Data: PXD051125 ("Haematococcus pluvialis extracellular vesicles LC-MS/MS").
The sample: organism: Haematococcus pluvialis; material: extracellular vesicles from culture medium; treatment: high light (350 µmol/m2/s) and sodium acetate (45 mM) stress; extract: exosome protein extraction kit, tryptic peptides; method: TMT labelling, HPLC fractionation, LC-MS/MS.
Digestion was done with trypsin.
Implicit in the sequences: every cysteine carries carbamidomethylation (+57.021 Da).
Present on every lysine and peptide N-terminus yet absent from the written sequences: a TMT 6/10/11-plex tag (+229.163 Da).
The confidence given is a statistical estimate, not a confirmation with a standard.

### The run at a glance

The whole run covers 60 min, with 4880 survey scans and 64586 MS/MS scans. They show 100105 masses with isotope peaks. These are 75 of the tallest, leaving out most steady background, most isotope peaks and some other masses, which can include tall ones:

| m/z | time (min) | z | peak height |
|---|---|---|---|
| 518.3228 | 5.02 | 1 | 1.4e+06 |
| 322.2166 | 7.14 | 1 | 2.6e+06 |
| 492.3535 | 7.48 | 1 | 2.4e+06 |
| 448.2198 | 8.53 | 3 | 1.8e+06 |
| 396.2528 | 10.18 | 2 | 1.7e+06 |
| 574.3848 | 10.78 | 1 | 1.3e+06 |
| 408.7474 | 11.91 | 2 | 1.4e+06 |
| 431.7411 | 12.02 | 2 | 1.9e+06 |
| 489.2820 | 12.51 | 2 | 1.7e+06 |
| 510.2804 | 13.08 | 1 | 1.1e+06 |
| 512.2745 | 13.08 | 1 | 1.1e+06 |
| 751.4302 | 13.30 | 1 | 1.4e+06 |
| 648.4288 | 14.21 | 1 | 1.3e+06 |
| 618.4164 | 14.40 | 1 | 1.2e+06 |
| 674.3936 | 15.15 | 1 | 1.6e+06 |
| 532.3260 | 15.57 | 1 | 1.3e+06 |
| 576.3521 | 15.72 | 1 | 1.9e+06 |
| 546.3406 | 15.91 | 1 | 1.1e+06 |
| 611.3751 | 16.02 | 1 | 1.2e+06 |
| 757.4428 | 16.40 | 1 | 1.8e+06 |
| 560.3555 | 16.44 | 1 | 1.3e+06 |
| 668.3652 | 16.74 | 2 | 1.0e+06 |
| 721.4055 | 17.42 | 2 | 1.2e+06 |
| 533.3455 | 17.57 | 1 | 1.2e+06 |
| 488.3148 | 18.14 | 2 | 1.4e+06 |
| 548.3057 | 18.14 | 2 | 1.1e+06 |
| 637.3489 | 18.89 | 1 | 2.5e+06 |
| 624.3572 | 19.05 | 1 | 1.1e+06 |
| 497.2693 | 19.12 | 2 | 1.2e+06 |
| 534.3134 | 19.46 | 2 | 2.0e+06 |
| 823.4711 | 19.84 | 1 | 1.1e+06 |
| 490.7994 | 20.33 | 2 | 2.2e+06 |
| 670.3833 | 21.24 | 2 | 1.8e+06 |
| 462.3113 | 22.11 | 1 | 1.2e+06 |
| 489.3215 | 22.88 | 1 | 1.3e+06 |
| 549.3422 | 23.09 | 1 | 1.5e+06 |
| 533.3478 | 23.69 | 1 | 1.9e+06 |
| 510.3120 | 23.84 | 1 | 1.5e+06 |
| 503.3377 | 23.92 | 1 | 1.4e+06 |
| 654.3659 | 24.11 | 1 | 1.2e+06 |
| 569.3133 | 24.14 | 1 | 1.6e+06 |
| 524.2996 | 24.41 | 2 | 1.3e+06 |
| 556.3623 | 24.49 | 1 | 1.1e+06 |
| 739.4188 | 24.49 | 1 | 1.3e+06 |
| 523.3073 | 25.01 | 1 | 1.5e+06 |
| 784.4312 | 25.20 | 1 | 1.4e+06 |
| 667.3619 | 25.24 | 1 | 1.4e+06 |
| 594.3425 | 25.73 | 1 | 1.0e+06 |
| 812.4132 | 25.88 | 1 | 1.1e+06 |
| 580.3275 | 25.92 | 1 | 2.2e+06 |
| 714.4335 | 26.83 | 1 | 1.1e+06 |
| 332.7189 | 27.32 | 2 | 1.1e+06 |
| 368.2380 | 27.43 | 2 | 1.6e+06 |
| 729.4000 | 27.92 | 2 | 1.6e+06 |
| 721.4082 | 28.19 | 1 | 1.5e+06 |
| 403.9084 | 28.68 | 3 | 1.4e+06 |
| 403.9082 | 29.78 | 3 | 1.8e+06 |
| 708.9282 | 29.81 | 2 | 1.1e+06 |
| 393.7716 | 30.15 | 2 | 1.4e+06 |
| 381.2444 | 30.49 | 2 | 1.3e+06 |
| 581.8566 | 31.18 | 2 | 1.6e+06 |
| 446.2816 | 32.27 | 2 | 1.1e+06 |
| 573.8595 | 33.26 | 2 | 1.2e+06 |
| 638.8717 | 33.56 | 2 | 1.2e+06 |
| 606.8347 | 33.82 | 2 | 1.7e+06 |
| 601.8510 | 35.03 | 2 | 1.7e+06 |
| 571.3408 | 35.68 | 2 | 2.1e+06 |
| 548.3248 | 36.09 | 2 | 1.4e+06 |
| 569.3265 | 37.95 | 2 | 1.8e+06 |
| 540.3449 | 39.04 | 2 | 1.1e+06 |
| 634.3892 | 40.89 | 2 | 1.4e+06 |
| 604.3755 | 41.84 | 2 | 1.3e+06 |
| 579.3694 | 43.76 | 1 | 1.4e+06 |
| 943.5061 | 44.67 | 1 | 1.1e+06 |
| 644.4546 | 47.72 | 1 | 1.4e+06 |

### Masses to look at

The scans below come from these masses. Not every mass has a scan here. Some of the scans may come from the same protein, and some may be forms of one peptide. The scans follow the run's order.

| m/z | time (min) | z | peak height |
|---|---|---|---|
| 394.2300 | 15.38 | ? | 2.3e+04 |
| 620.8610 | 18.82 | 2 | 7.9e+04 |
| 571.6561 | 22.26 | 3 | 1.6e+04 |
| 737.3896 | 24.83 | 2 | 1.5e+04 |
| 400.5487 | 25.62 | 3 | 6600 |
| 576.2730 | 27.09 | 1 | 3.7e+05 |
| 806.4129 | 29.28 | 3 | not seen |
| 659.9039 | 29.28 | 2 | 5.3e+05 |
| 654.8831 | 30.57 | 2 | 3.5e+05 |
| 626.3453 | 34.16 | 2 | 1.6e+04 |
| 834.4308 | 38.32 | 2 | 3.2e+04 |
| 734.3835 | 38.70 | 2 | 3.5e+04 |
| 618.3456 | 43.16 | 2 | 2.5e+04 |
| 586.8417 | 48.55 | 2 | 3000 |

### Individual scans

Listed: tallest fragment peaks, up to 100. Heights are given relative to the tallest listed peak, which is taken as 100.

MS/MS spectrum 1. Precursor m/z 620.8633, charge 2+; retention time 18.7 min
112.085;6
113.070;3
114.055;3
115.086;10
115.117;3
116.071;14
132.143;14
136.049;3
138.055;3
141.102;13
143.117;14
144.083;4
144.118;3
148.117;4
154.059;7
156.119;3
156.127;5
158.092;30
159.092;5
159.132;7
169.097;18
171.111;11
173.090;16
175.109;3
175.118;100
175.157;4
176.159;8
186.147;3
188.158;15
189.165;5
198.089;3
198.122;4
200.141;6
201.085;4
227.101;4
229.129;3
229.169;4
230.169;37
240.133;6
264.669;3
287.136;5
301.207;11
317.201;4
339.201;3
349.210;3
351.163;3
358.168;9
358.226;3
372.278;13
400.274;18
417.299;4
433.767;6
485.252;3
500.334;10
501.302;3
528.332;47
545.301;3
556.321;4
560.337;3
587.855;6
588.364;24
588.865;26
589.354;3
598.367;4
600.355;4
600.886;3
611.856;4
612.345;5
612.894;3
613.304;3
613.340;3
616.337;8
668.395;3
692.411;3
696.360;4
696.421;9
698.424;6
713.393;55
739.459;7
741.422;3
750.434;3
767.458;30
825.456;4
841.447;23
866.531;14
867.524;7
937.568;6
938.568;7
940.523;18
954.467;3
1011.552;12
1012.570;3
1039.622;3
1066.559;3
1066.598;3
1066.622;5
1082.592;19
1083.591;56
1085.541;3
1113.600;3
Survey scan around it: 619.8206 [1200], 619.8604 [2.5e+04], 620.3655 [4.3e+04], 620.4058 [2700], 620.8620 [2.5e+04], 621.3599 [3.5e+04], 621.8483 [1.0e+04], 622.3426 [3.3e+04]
Peaks accounted for: internal PA-CO = 141.102, internal AV-CO = 143.117, internal AV-CO M+1 = 144.118, y1-NH3 = 158.092, internal PA = 169.097, internal AV = 171.111, internal AE-CO = 173.090, y1 = 175.118, internal AE = 201.085, tag ion = 230.169, internal PAA = 240.133, y2-NH3 = 287.136, b1 = 301.207, internal PAAV = 339.201, y3-NH3 = 358.168, a2 = 372.278, b2 = 400.274, a3 = 500.334, b3 = 528.332, y5 = 545.301, parent-H2O 2+ = 611.856, parent-NH3 2+ = 612.345, y6 = 616.337, y7-NH3 = 696.360, b5 = 696.421, y7 = 713.393, a6 = 739.459, b6-NH3 = 750.434, b6 = 767.458, y8 = 841.447, b7 = 866.531, b8 = 937.568, b8 M+1 = 938.568, y9 = 940.523, b9 = 1066.598
Peptide call: AVQPAAVAER (prob. 99%)

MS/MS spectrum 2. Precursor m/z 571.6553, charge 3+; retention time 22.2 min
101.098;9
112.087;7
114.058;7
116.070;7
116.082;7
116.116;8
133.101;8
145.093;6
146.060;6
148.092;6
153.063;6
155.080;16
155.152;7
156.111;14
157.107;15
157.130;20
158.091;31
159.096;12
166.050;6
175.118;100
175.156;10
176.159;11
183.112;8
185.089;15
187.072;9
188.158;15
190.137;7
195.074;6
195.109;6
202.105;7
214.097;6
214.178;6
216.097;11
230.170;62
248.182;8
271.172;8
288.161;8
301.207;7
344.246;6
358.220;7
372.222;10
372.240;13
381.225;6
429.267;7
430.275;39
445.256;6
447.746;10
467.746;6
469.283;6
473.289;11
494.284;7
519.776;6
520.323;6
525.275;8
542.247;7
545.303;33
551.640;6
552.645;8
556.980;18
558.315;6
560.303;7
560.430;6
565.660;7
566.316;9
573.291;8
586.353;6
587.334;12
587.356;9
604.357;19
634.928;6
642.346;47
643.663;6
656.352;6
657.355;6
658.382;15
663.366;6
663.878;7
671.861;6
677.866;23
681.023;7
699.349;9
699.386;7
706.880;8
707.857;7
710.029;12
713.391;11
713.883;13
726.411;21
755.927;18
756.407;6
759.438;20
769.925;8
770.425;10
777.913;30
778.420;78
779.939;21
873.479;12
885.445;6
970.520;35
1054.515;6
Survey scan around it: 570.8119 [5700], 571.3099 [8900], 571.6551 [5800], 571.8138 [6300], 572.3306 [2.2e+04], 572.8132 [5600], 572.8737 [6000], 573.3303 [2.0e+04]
Peaks accounted for: imm. R-NH3 = 112.087, y1-H2O = 157.107, y1-NH3 = 158.091, y1 = 175.118, tag ion = 230.170, y2-NH3 = 271.172, b1 = 301.207, a2 = 344.246, b5 2+ = 372.222, b2 = 372.240, y4 = 430.275, b3 = 473.289, b8-NH3 2+ = 519.776, y5 = 545.303, parent-H2O 3+ = 565.660, b4 = 587.334, b10 2+ = 642.346, y6 = 658.382, b11 2+ = 677.866, y13 2+ = 706.880, b12 2+ = 713.391, b5-NH3 = 726.411, y7 = 759.438, b13 2+ = 769.925, b13 2+ M+1 = 770.425, y8 = 873.479, y9 = 970.520
Peptide call: AATNRPNTIDAALR (prob. 99%)

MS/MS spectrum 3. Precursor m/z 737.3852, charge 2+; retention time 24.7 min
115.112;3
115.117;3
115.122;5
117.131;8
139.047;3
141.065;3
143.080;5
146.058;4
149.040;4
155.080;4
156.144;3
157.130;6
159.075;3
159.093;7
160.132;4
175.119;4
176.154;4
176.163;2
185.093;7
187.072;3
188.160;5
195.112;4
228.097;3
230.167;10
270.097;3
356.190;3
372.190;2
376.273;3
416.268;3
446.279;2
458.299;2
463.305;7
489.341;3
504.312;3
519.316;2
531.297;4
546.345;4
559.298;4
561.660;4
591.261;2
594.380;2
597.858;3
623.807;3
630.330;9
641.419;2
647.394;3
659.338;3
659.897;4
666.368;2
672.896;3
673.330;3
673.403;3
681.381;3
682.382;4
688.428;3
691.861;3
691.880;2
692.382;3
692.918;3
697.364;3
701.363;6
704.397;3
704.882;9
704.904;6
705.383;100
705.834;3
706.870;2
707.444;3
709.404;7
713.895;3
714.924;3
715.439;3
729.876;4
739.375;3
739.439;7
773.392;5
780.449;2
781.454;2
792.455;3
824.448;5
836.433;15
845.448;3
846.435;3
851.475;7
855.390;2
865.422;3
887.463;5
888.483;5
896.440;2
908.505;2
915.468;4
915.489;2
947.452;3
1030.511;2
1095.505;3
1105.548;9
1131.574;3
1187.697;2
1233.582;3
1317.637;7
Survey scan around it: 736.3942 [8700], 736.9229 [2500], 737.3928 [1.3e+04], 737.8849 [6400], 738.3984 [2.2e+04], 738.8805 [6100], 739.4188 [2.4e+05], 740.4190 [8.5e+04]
Peaks accounted for: y1 = 376.273, a2 = 416.268, y2-NH3 = 446.279, y2 = 463.305, a3 = 531.297, y3-CH4SO = 546.345, b3 = 559.298, b4 = 630.330, b5 = 701.363, parent-CH4SO 2+ = 705.383, y4-CH4SO = 709.404, y4 = 773.392, y5-CH4SO = 780.449, b6-H2O = 846.435, y6-CH4SO = 851.475, y6 = 915.489, y7 = 1030.511
Peptide call: DVDAAYM[+15.9949]SK (prob. 60%) or other (prob. 40%)

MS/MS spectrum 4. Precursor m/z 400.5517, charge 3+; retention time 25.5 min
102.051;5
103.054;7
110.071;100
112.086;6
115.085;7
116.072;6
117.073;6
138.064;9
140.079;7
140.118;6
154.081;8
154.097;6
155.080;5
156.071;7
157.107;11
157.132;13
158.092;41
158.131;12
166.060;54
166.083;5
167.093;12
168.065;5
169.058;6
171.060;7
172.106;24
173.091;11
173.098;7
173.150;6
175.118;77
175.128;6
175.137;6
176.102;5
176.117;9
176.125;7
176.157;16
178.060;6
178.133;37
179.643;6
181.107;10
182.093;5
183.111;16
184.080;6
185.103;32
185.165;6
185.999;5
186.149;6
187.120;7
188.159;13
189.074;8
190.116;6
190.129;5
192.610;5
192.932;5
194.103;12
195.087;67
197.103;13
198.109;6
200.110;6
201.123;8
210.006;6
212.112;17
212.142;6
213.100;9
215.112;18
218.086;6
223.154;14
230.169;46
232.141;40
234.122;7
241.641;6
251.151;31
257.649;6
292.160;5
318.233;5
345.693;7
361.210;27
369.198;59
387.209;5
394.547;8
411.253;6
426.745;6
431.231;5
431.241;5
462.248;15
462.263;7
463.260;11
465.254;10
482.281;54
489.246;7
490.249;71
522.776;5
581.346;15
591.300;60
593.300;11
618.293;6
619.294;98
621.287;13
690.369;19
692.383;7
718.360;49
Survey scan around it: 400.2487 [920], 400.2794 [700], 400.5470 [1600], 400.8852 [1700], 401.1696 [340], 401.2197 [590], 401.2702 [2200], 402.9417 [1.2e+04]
Peaks accounted for: imm. H = 110.071, imm. R-NH3 = 112.086, y1-H2O = 157.107, y1-NH3 = 158.092, internal HG-CO = 167.093, y1 = 175.118, y3 2+ = 185.103, internal HG = 195.087, y2-NH3 = 215.112, internal LH-CO = 223.154, tag ion = 230.169, y2 = 232.141, y4 2+ = 241.641, internal LH = 251.151, b1 = 361.210, y3 = 369.198, parent-H2O 3+ = 394.547, a2 = 462.263, y4-NH3 = 465.254, y4 = 482.281, b2 = 490.249, y5 = 581.346, a3 = 591.300, b3 = 619.294, a4 = 690.369, y6-H2O = 692.383, b4 = 718.360
Peptide call: MEEVLHGR (prob. 99%)

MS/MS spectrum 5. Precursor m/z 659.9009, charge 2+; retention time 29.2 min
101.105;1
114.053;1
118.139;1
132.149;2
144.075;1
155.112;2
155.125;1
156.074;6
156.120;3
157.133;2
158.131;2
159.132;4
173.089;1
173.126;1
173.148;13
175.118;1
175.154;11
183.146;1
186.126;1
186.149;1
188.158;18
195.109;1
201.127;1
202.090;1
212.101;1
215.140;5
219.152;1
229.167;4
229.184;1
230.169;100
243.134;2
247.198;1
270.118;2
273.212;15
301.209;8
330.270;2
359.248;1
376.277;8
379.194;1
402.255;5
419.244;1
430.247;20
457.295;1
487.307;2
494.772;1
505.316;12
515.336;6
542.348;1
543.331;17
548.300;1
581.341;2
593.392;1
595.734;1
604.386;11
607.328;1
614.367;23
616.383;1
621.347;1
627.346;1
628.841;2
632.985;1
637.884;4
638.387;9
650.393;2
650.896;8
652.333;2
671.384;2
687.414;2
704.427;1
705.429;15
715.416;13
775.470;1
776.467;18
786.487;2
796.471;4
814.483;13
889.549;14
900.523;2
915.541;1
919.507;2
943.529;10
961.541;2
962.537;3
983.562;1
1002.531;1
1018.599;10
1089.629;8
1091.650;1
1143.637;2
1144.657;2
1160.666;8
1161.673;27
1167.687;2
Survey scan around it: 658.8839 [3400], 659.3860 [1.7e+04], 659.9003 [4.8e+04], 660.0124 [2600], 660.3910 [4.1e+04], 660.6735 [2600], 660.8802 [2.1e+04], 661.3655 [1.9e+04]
Peaks accounted for: internal EL-CO = 215.140, tag ion = 230.169, internal EL = 243.134, a1 = 273.212, b1 = 301.209, y1-NH3 = 359.248, y1 = 376.277, a2 = 402.255, b2 = 430.247, y2-H2O = 487.307, y2 = 505.316, a3 = 515.336, b3 = 543.331, y3 = 604.386, b4 = 614.367, parent-H2O 2+ = 650.896, y4-H2O = 687.414, y4 = 705.429, b5 = 715.416, y5 = 776.467, a6 = 786.487, b6-H2O = 796.471, b6 = 814.483, y6 = 889.549, b7 = 943.529, y7 = 1018.599
Peptide call: AELATVEK (prob. 99%)

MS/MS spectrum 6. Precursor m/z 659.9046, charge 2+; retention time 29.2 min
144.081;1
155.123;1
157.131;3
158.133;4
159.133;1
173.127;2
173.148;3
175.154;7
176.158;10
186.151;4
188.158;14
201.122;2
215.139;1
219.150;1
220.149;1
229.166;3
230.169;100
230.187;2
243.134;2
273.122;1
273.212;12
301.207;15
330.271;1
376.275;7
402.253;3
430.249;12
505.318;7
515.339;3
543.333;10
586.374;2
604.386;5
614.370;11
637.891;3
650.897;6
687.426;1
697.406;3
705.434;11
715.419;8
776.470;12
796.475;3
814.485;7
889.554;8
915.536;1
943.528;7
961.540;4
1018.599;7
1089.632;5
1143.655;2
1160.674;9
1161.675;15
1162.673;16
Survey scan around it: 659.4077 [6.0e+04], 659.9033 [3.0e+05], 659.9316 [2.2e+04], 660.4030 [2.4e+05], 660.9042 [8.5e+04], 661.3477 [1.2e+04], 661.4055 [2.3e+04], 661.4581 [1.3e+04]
Same precursor as scan 5 and at about the same time. Shared peaks include scan 5's b7, y1, y2, y3, y4, y5, y6 and y7.
Peaks accounted for: internal TV-CO = 173.127, internal TV = 201.122, internal EL-CO = 215.139, tag ion = 230.169, internal EL = 243.134, a1 = 273.212, b1 = 301.207, y1 = 376.275, a2 = 402.253, b2 = 430.249, y2 = 505.318, a3 = 515.339, b3 = 543.333, y3-H2O = 586.374, y3 = 604.386, b4 = 614.370, parent-H2O 2+ = 650.897, y4-H2O = 687.426, b5-H2O = 697.406, y4 = 705.434, b5 = 715.419, y5 = 776.470, b6-H2O = 796.475, b6 = 814.485, y6 = 889.554, a7 = 915.536, b7 = 943.528, y7 = 1018.599
Peptide call: AELATVEK (prob. 99%)

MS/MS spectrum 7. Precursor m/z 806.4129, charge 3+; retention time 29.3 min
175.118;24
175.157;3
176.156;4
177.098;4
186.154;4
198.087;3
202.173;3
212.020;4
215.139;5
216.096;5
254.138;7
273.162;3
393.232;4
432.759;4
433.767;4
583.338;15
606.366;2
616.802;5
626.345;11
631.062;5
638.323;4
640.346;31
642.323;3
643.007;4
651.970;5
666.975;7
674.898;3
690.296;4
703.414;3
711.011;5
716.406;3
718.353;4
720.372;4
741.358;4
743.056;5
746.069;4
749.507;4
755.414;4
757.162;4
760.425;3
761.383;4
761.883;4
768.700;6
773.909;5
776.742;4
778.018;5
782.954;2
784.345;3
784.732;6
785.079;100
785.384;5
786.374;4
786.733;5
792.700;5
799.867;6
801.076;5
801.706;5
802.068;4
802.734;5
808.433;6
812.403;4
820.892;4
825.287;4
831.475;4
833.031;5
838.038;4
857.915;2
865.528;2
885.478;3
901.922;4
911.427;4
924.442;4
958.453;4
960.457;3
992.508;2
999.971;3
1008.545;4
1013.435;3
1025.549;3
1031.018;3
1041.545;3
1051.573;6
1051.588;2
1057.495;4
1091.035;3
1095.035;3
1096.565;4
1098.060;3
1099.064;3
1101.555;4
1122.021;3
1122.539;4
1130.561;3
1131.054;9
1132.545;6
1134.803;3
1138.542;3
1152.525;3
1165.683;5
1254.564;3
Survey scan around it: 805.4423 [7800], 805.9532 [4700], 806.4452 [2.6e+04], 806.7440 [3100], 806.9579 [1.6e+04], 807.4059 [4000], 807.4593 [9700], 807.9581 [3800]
Peaks accounted for: y1 = 175.118, b1 = 393.232, b7 2+ = 640.346, y6 = 703.414, parent-CH4SO 3+ = 785.079, b9-NH3 2+ = 785.384, y7 = 831.475, b10 2+ = 857.915, b3 = 865.528, b12 2+ = 958.453, b13-H2O 2+ = 999.971, b5 = 1051.588, y9 = 1138.542
Peptide call: YKDGELDM[+15.9949]CQSNTIIR (prob. 99%)

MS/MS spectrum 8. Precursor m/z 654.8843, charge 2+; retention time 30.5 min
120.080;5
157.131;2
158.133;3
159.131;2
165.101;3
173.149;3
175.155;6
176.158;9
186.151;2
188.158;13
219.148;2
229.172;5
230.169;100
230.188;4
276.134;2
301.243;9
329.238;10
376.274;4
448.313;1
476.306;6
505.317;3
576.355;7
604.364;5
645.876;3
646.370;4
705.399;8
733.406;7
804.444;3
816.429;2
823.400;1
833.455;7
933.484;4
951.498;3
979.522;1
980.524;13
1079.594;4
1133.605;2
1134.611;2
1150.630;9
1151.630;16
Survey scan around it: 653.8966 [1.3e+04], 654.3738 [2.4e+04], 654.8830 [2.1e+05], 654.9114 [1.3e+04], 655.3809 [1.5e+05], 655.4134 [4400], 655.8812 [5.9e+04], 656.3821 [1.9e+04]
Peaks accounted for: imm. F = 120.080, tag ion = 230.169, a1 = 301.243, b1 = 329.238, y1 = 376.274, a2 = 448.313, b2 = 476.306, y2 = 505.317, y3 = 576.355, b3 = 604.364, parent-H2O 2+ = 645.876, parent-NH3 2+ = 646.370, y4 = 705.399, b4 = 733.406, b5 = 804.444, y5-NH3 = 816.429, y5 = 833.455, b6 = 933.484, y6 = 980.524
Peptide call: VFQEAEK (prob. 99%)

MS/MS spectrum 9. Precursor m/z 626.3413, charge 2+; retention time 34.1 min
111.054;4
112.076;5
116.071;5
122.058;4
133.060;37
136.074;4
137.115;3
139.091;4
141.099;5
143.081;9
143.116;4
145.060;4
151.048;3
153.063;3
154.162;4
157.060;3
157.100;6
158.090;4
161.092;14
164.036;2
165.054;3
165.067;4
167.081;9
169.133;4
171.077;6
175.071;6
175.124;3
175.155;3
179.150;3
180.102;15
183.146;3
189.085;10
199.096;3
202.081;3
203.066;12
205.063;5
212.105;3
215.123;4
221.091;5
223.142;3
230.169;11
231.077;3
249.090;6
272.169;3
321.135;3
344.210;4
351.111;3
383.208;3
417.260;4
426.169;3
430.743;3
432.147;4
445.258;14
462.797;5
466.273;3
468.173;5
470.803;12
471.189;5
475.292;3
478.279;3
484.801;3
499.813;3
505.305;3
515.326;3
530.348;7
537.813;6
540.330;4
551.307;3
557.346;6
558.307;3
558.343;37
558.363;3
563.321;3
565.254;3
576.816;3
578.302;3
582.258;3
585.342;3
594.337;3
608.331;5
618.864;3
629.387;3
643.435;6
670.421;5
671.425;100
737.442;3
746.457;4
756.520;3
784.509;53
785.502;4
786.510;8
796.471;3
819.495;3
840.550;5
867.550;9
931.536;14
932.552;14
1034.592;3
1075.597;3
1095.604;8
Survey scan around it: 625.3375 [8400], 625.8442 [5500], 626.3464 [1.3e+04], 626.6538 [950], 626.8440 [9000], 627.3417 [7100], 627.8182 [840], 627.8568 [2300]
Peaks accounted for: y1 = 133.060, internal TS-CO = 161.092, internal TS-H2O = 171.077, internal TS = 189.085, y2-H2O = 202.081, y2-NH3 = 203.066, tag ion = 230.169, internal M[+15.9949]T-H2O = 231.077, internal M[+15.9949]T = 249.090, y3 = 321.135, b1 = 344.210, a2 = 417.260, b2 = 445.258, y4 = 468.173, a3 = 530.348, b3-H2O = 540.330, b3 = 558.343, parent-CH4SO 2+ = 594.337, b4 = 671.425, b5 = 784.509, b6-CH4SO = 867.550, b6 = 931.536
Peptide call: NTLIIM[+15.9949]TSN (prob. 99%)

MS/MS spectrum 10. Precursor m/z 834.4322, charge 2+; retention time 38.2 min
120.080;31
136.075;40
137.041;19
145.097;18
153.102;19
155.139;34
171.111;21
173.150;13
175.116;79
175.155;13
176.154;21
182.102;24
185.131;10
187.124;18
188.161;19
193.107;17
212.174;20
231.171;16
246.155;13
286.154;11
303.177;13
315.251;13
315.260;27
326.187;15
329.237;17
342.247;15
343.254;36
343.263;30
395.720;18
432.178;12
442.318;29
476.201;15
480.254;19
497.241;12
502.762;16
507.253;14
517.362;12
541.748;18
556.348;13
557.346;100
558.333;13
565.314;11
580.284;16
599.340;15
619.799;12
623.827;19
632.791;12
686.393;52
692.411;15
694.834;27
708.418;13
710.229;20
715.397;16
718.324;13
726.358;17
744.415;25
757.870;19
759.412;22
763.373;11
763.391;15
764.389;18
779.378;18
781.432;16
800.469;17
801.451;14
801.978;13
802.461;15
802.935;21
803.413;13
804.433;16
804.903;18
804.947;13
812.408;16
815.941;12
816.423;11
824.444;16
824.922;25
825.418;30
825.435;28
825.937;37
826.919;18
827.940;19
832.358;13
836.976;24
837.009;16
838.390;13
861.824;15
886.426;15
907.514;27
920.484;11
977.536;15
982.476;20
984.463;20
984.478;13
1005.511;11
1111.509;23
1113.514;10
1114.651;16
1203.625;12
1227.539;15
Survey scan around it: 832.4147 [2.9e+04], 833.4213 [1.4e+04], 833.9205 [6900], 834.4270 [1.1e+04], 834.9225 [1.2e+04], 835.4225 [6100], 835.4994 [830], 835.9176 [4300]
Peaks accounted for: imm. F = 120.080, imm. Y = 136.075, y1 = 175.116, y2 = 246.155, y3-NH3 = 286.154, y3 = 303.177, a1 = 315.260, b1 = 343.254, b2 = 442.318, b3 = 557.346, b4 = 686.393, parent-H2O 2+ = 825.435, parent-H2O 2+ M+1 = 825.937, y9 = 982.476, y10 = 1111.509
Peptide call: LVDEGFNPTYGAR (prob. 99%)

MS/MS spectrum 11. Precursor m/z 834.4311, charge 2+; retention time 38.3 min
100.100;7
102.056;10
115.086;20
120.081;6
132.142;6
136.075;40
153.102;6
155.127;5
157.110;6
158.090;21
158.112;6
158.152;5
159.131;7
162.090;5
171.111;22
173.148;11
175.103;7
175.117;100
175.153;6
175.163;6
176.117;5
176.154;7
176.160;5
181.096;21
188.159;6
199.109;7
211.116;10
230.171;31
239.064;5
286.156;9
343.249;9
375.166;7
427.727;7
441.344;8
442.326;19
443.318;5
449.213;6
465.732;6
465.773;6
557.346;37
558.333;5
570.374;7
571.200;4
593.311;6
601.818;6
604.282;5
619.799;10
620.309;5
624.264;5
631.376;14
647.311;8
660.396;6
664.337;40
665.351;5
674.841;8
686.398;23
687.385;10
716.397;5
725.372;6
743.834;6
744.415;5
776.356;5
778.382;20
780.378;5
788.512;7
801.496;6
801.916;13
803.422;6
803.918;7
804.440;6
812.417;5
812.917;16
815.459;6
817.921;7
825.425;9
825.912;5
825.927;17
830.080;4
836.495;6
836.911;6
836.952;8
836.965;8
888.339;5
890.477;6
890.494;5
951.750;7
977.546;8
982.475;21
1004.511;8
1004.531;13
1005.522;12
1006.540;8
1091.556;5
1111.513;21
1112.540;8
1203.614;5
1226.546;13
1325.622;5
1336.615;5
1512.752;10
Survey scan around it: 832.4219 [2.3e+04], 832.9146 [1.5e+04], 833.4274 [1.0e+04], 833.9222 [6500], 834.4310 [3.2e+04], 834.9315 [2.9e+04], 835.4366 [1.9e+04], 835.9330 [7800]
Same precursor as scan 10 and at about the same time. Recurring here: scan 10's b1, b2, b3, b4, y1, y9 and y10.
Peaks accounted for: imm. E = 102.056, imm. F = 120.081, imm. Y = 136.075, y1-H2O = 157.110, y1-NH3 = 158.090, internal PT-CO = 171.111, y1 = 175.117, internal PT-H2O = 181.096, internal PT = 199.109, tag ion = 230.171, y3-NH3 = 286.156, b1 = 343.249, b2 = 442.326, y4-NH3 = 449.213, b3 = 557.346, y6-NH3 = 647.311, y6 = 664.337, b4 = 686.398, y7 = 778.382, parent-H2O 2+ = 825.425, parent-NH3 2+ = 825.927, b6 = 890.477, y9 = 982.475, b7 = 1004.531, y10 = 1111.513, y11 = 1226.546, y12 = 1325.622
Peptide call: LVDEGFNPTYGAR (prob. 99%)

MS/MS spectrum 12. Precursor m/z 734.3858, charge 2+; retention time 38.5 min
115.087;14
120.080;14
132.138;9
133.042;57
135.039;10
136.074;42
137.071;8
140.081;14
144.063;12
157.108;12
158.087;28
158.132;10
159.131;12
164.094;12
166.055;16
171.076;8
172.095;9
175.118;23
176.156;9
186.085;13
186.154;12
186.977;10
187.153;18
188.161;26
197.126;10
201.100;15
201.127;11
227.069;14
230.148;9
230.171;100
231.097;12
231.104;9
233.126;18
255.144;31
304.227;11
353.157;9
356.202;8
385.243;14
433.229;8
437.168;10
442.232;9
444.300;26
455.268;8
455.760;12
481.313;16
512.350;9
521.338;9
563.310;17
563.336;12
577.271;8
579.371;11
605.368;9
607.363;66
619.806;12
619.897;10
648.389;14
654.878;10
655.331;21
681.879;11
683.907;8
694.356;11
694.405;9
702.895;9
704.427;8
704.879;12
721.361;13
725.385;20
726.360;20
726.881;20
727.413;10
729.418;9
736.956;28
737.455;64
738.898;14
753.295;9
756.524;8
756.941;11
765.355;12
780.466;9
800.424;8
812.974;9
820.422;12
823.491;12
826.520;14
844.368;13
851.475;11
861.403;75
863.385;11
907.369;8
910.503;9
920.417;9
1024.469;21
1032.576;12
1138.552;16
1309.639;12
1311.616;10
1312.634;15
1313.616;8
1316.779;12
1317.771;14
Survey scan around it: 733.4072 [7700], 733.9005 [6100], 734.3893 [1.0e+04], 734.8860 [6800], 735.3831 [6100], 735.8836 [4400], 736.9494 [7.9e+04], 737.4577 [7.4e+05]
Peaks accounted for: imm. F = 120.080, imm. C(cam) = 133.042, imm. Y = 136.074, y1-H2O = 157.108, y1 = 175.118, tag ion = 230.171, y2-NH3 = 255.144, b2 = 444.300, a3 = 579.371, b3 = 607.363, b4 = 704.427, parent-H2O 2+ = 725.385, a5 = 823.491, y7-NH3 = 844.368, b5 = 851.475, y7 = 861.403, y8 = 1024.469
Peptide call: TLYPFGQCPR (prob. 95%)

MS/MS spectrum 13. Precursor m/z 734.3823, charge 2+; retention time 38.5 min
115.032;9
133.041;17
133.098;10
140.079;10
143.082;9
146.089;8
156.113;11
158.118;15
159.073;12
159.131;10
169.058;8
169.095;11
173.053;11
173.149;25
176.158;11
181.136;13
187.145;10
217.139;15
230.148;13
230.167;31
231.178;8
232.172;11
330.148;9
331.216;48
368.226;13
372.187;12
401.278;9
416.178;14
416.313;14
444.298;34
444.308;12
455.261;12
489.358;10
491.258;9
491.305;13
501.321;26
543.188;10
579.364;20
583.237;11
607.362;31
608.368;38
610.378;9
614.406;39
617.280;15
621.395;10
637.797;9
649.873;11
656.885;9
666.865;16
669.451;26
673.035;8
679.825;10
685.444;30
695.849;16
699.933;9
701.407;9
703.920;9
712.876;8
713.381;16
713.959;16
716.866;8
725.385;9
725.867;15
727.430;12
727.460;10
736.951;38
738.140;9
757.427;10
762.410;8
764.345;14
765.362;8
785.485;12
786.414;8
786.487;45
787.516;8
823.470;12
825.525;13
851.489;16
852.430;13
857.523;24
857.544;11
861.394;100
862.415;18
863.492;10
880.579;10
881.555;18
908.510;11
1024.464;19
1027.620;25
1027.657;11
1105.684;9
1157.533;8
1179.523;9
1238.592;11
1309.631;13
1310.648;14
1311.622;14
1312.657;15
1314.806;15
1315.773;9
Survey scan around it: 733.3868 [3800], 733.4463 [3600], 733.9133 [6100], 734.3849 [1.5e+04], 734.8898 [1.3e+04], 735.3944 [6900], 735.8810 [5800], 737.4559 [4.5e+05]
The same precursor as scan 12 and at about the same time. The peaks in common include that scan's b2, b3, b5, y7 and y8.
Peaks accounted for: imm. C(cam) = 133.041, tag ion = 230.167, b1 = 331.216, a2 = 416.313, b2 = 444.298, a3 = 579.364, b3 = 607.362, y5 = 617.280, parent-H2O 2+ = 725.385, parent-NH3 2+ = 725.867, y6 = 764.345, b5 = 851.489, y7 = 861.394, b6 = 908.510, y8 = 1024.464
Peptide call: TLYPFGQCPR (prob. 99%)

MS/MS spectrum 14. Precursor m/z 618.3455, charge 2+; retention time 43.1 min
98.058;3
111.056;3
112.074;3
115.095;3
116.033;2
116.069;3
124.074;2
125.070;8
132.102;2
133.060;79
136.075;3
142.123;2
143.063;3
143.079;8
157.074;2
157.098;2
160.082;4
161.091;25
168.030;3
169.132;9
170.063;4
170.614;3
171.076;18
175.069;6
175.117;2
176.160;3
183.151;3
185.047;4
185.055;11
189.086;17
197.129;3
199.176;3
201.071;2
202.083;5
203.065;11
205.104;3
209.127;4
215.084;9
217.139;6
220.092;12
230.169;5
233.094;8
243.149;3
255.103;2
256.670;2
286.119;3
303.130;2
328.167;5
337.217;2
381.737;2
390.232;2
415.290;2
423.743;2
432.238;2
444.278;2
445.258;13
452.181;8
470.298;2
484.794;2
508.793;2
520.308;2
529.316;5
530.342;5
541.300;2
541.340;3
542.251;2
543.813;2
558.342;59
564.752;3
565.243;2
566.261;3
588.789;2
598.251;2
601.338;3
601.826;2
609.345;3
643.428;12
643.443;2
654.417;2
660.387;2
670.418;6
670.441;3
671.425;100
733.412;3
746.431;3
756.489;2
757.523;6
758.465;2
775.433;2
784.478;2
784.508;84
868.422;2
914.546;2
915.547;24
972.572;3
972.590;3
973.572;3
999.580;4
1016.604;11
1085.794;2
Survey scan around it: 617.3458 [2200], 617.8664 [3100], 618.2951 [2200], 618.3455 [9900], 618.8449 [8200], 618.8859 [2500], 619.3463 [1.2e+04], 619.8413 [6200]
Compared with scan 9, the neutral mass is about 15.99 Da lighter. Shared peaks include that scan's b2, b3, b4, b5 and y1. Shifted by that mass: scan 9's b6 to 915.547, y4 to 452.181.
Peaks accounted for: y1-NH3 = 116.033, y1 = 133.060, internal TS-CO = 161.091, internal TS-H2O = 171.076, internal TS = 189.086, y2-H2O = 202.083, y2-NH3 = 203.065, internal MT-H2O = 215.084, y2 = 220.092, tag ion = 230.169, internal MT = 233.094, y3-H2O = 303.130, b2 = 445.258, y4 = 452.181, a3 = 530.342, b3 = 558.342, a4 = 643.428, b4 = 671.425, b5 = 784.508, b6 = 915.547, b7 = 1016.604
Peptide call: NTLIIMTSN (prob. 99%)

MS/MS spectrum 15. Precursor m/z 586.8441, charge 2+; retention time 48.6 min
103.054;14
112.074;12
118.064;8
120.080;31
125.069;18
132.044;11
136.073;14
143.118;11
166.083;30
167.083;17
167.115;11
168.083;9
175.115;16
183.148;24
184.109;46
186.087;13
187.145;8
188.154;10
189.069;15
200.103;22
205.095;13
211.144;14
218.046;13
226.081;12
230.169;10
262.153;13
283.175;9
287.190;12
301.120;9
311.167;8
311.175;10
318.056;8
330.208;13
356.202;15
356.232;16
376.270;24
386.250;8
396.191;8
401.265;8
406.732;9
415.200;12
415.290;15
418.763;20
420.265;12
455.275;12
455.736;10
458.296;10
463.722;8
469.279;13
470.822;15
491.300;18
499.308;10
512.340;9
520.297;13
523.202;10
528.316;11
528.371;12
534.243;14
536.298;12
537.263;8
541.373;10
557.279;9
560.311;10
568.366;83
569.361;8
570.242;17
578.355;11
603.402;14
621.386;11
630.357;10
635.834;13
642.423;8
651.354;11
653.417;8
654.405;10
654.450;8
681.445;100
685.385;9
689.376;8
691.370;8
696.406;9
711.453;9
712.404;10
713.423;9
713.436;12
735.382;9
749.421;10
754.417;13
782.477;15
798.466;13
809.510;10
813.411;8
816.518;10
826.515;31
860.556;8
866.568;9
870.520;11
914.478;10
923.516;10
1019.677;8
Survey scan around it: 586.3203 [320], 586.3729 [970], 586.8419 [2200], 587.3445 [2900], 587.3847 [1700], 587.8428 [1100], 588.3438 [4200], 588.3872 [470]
Peaks accounted for: none
Peptide call: not identified

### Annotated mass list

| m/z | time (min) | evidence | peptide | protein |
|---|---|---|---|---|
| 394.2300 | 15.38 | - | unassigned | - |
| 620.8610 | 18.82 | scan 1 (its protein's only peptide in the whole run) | AVQPAAVAER | Amino acid transporter transmembrane domain-containing protein (A0A699Z9R3) (rests on one peptide) |
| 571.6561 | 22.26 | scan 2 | AATNRPNTIDAALR | Uncharacterized protein cdc48 (A0A6A0AJ21) |
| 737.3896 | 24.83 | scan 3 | DVDAAYM[+15.9949]SK (uncertain) | - |
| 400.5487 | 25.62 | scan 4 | MEEVLHGR | UVR domain-containing protein (A0A6A0A789) |
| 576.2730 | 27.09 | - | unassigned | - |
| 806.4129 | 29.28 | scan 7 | YKDGELDM[+15.9949]CQSNTIIR | glutathione transferase (A0A699ZFK8) |
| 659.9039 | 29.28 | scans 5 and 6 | AELATVEK | UVR domain-containing protein (A0A6A0A789) |
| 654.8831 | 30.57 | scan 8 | VFQEAEK | Uncharacterized protein cdc48 (A0A6A0AJ21) |
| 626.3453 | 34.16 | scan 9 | NTLIIM[+15.9949]TSN | UVR domain-containing protein (A0A6A0A789) |
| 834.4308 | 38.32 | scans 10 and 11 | LVDEGFNPTYGAR | UVR domain-containing protein (A0A6A0A789) |
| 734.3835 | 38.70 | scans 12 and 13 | TLYPFGQCPR | glutathione transferase (A0A699ZFK8) |
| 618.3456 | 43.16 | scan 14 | NTLIIMTSN | UVR domain-containing protein (A0A6A0A789) |
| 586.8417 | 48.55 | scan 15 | unassigned | - |

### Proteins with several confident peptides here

- Scans 2 and 8: 2 peptides of Uncharacterized protein cdc48 (HaLaN_32041, A0A6A0AJ21, Haematococcus lacustris). These scans cover residues 9-15 and 65-78 of its 168 residues.
- Scans 4, 5, 6, 9, 10, 11 and 14: 4 peptides of UVR domain-containing protein (HaLaN_26979, A0A6A0A789, Haematococcus lacustris). These scans cover residues 46-53, 142-149, 291-299 and 364-376 of its 436 residues.
- Scans 7, 12 and 13: 2 peptides of glutathione transferase (HaLaN_14379, A0A699ZFK8, Haematococcus lacustris). These scans cover residues 44-69 of its 182 residues.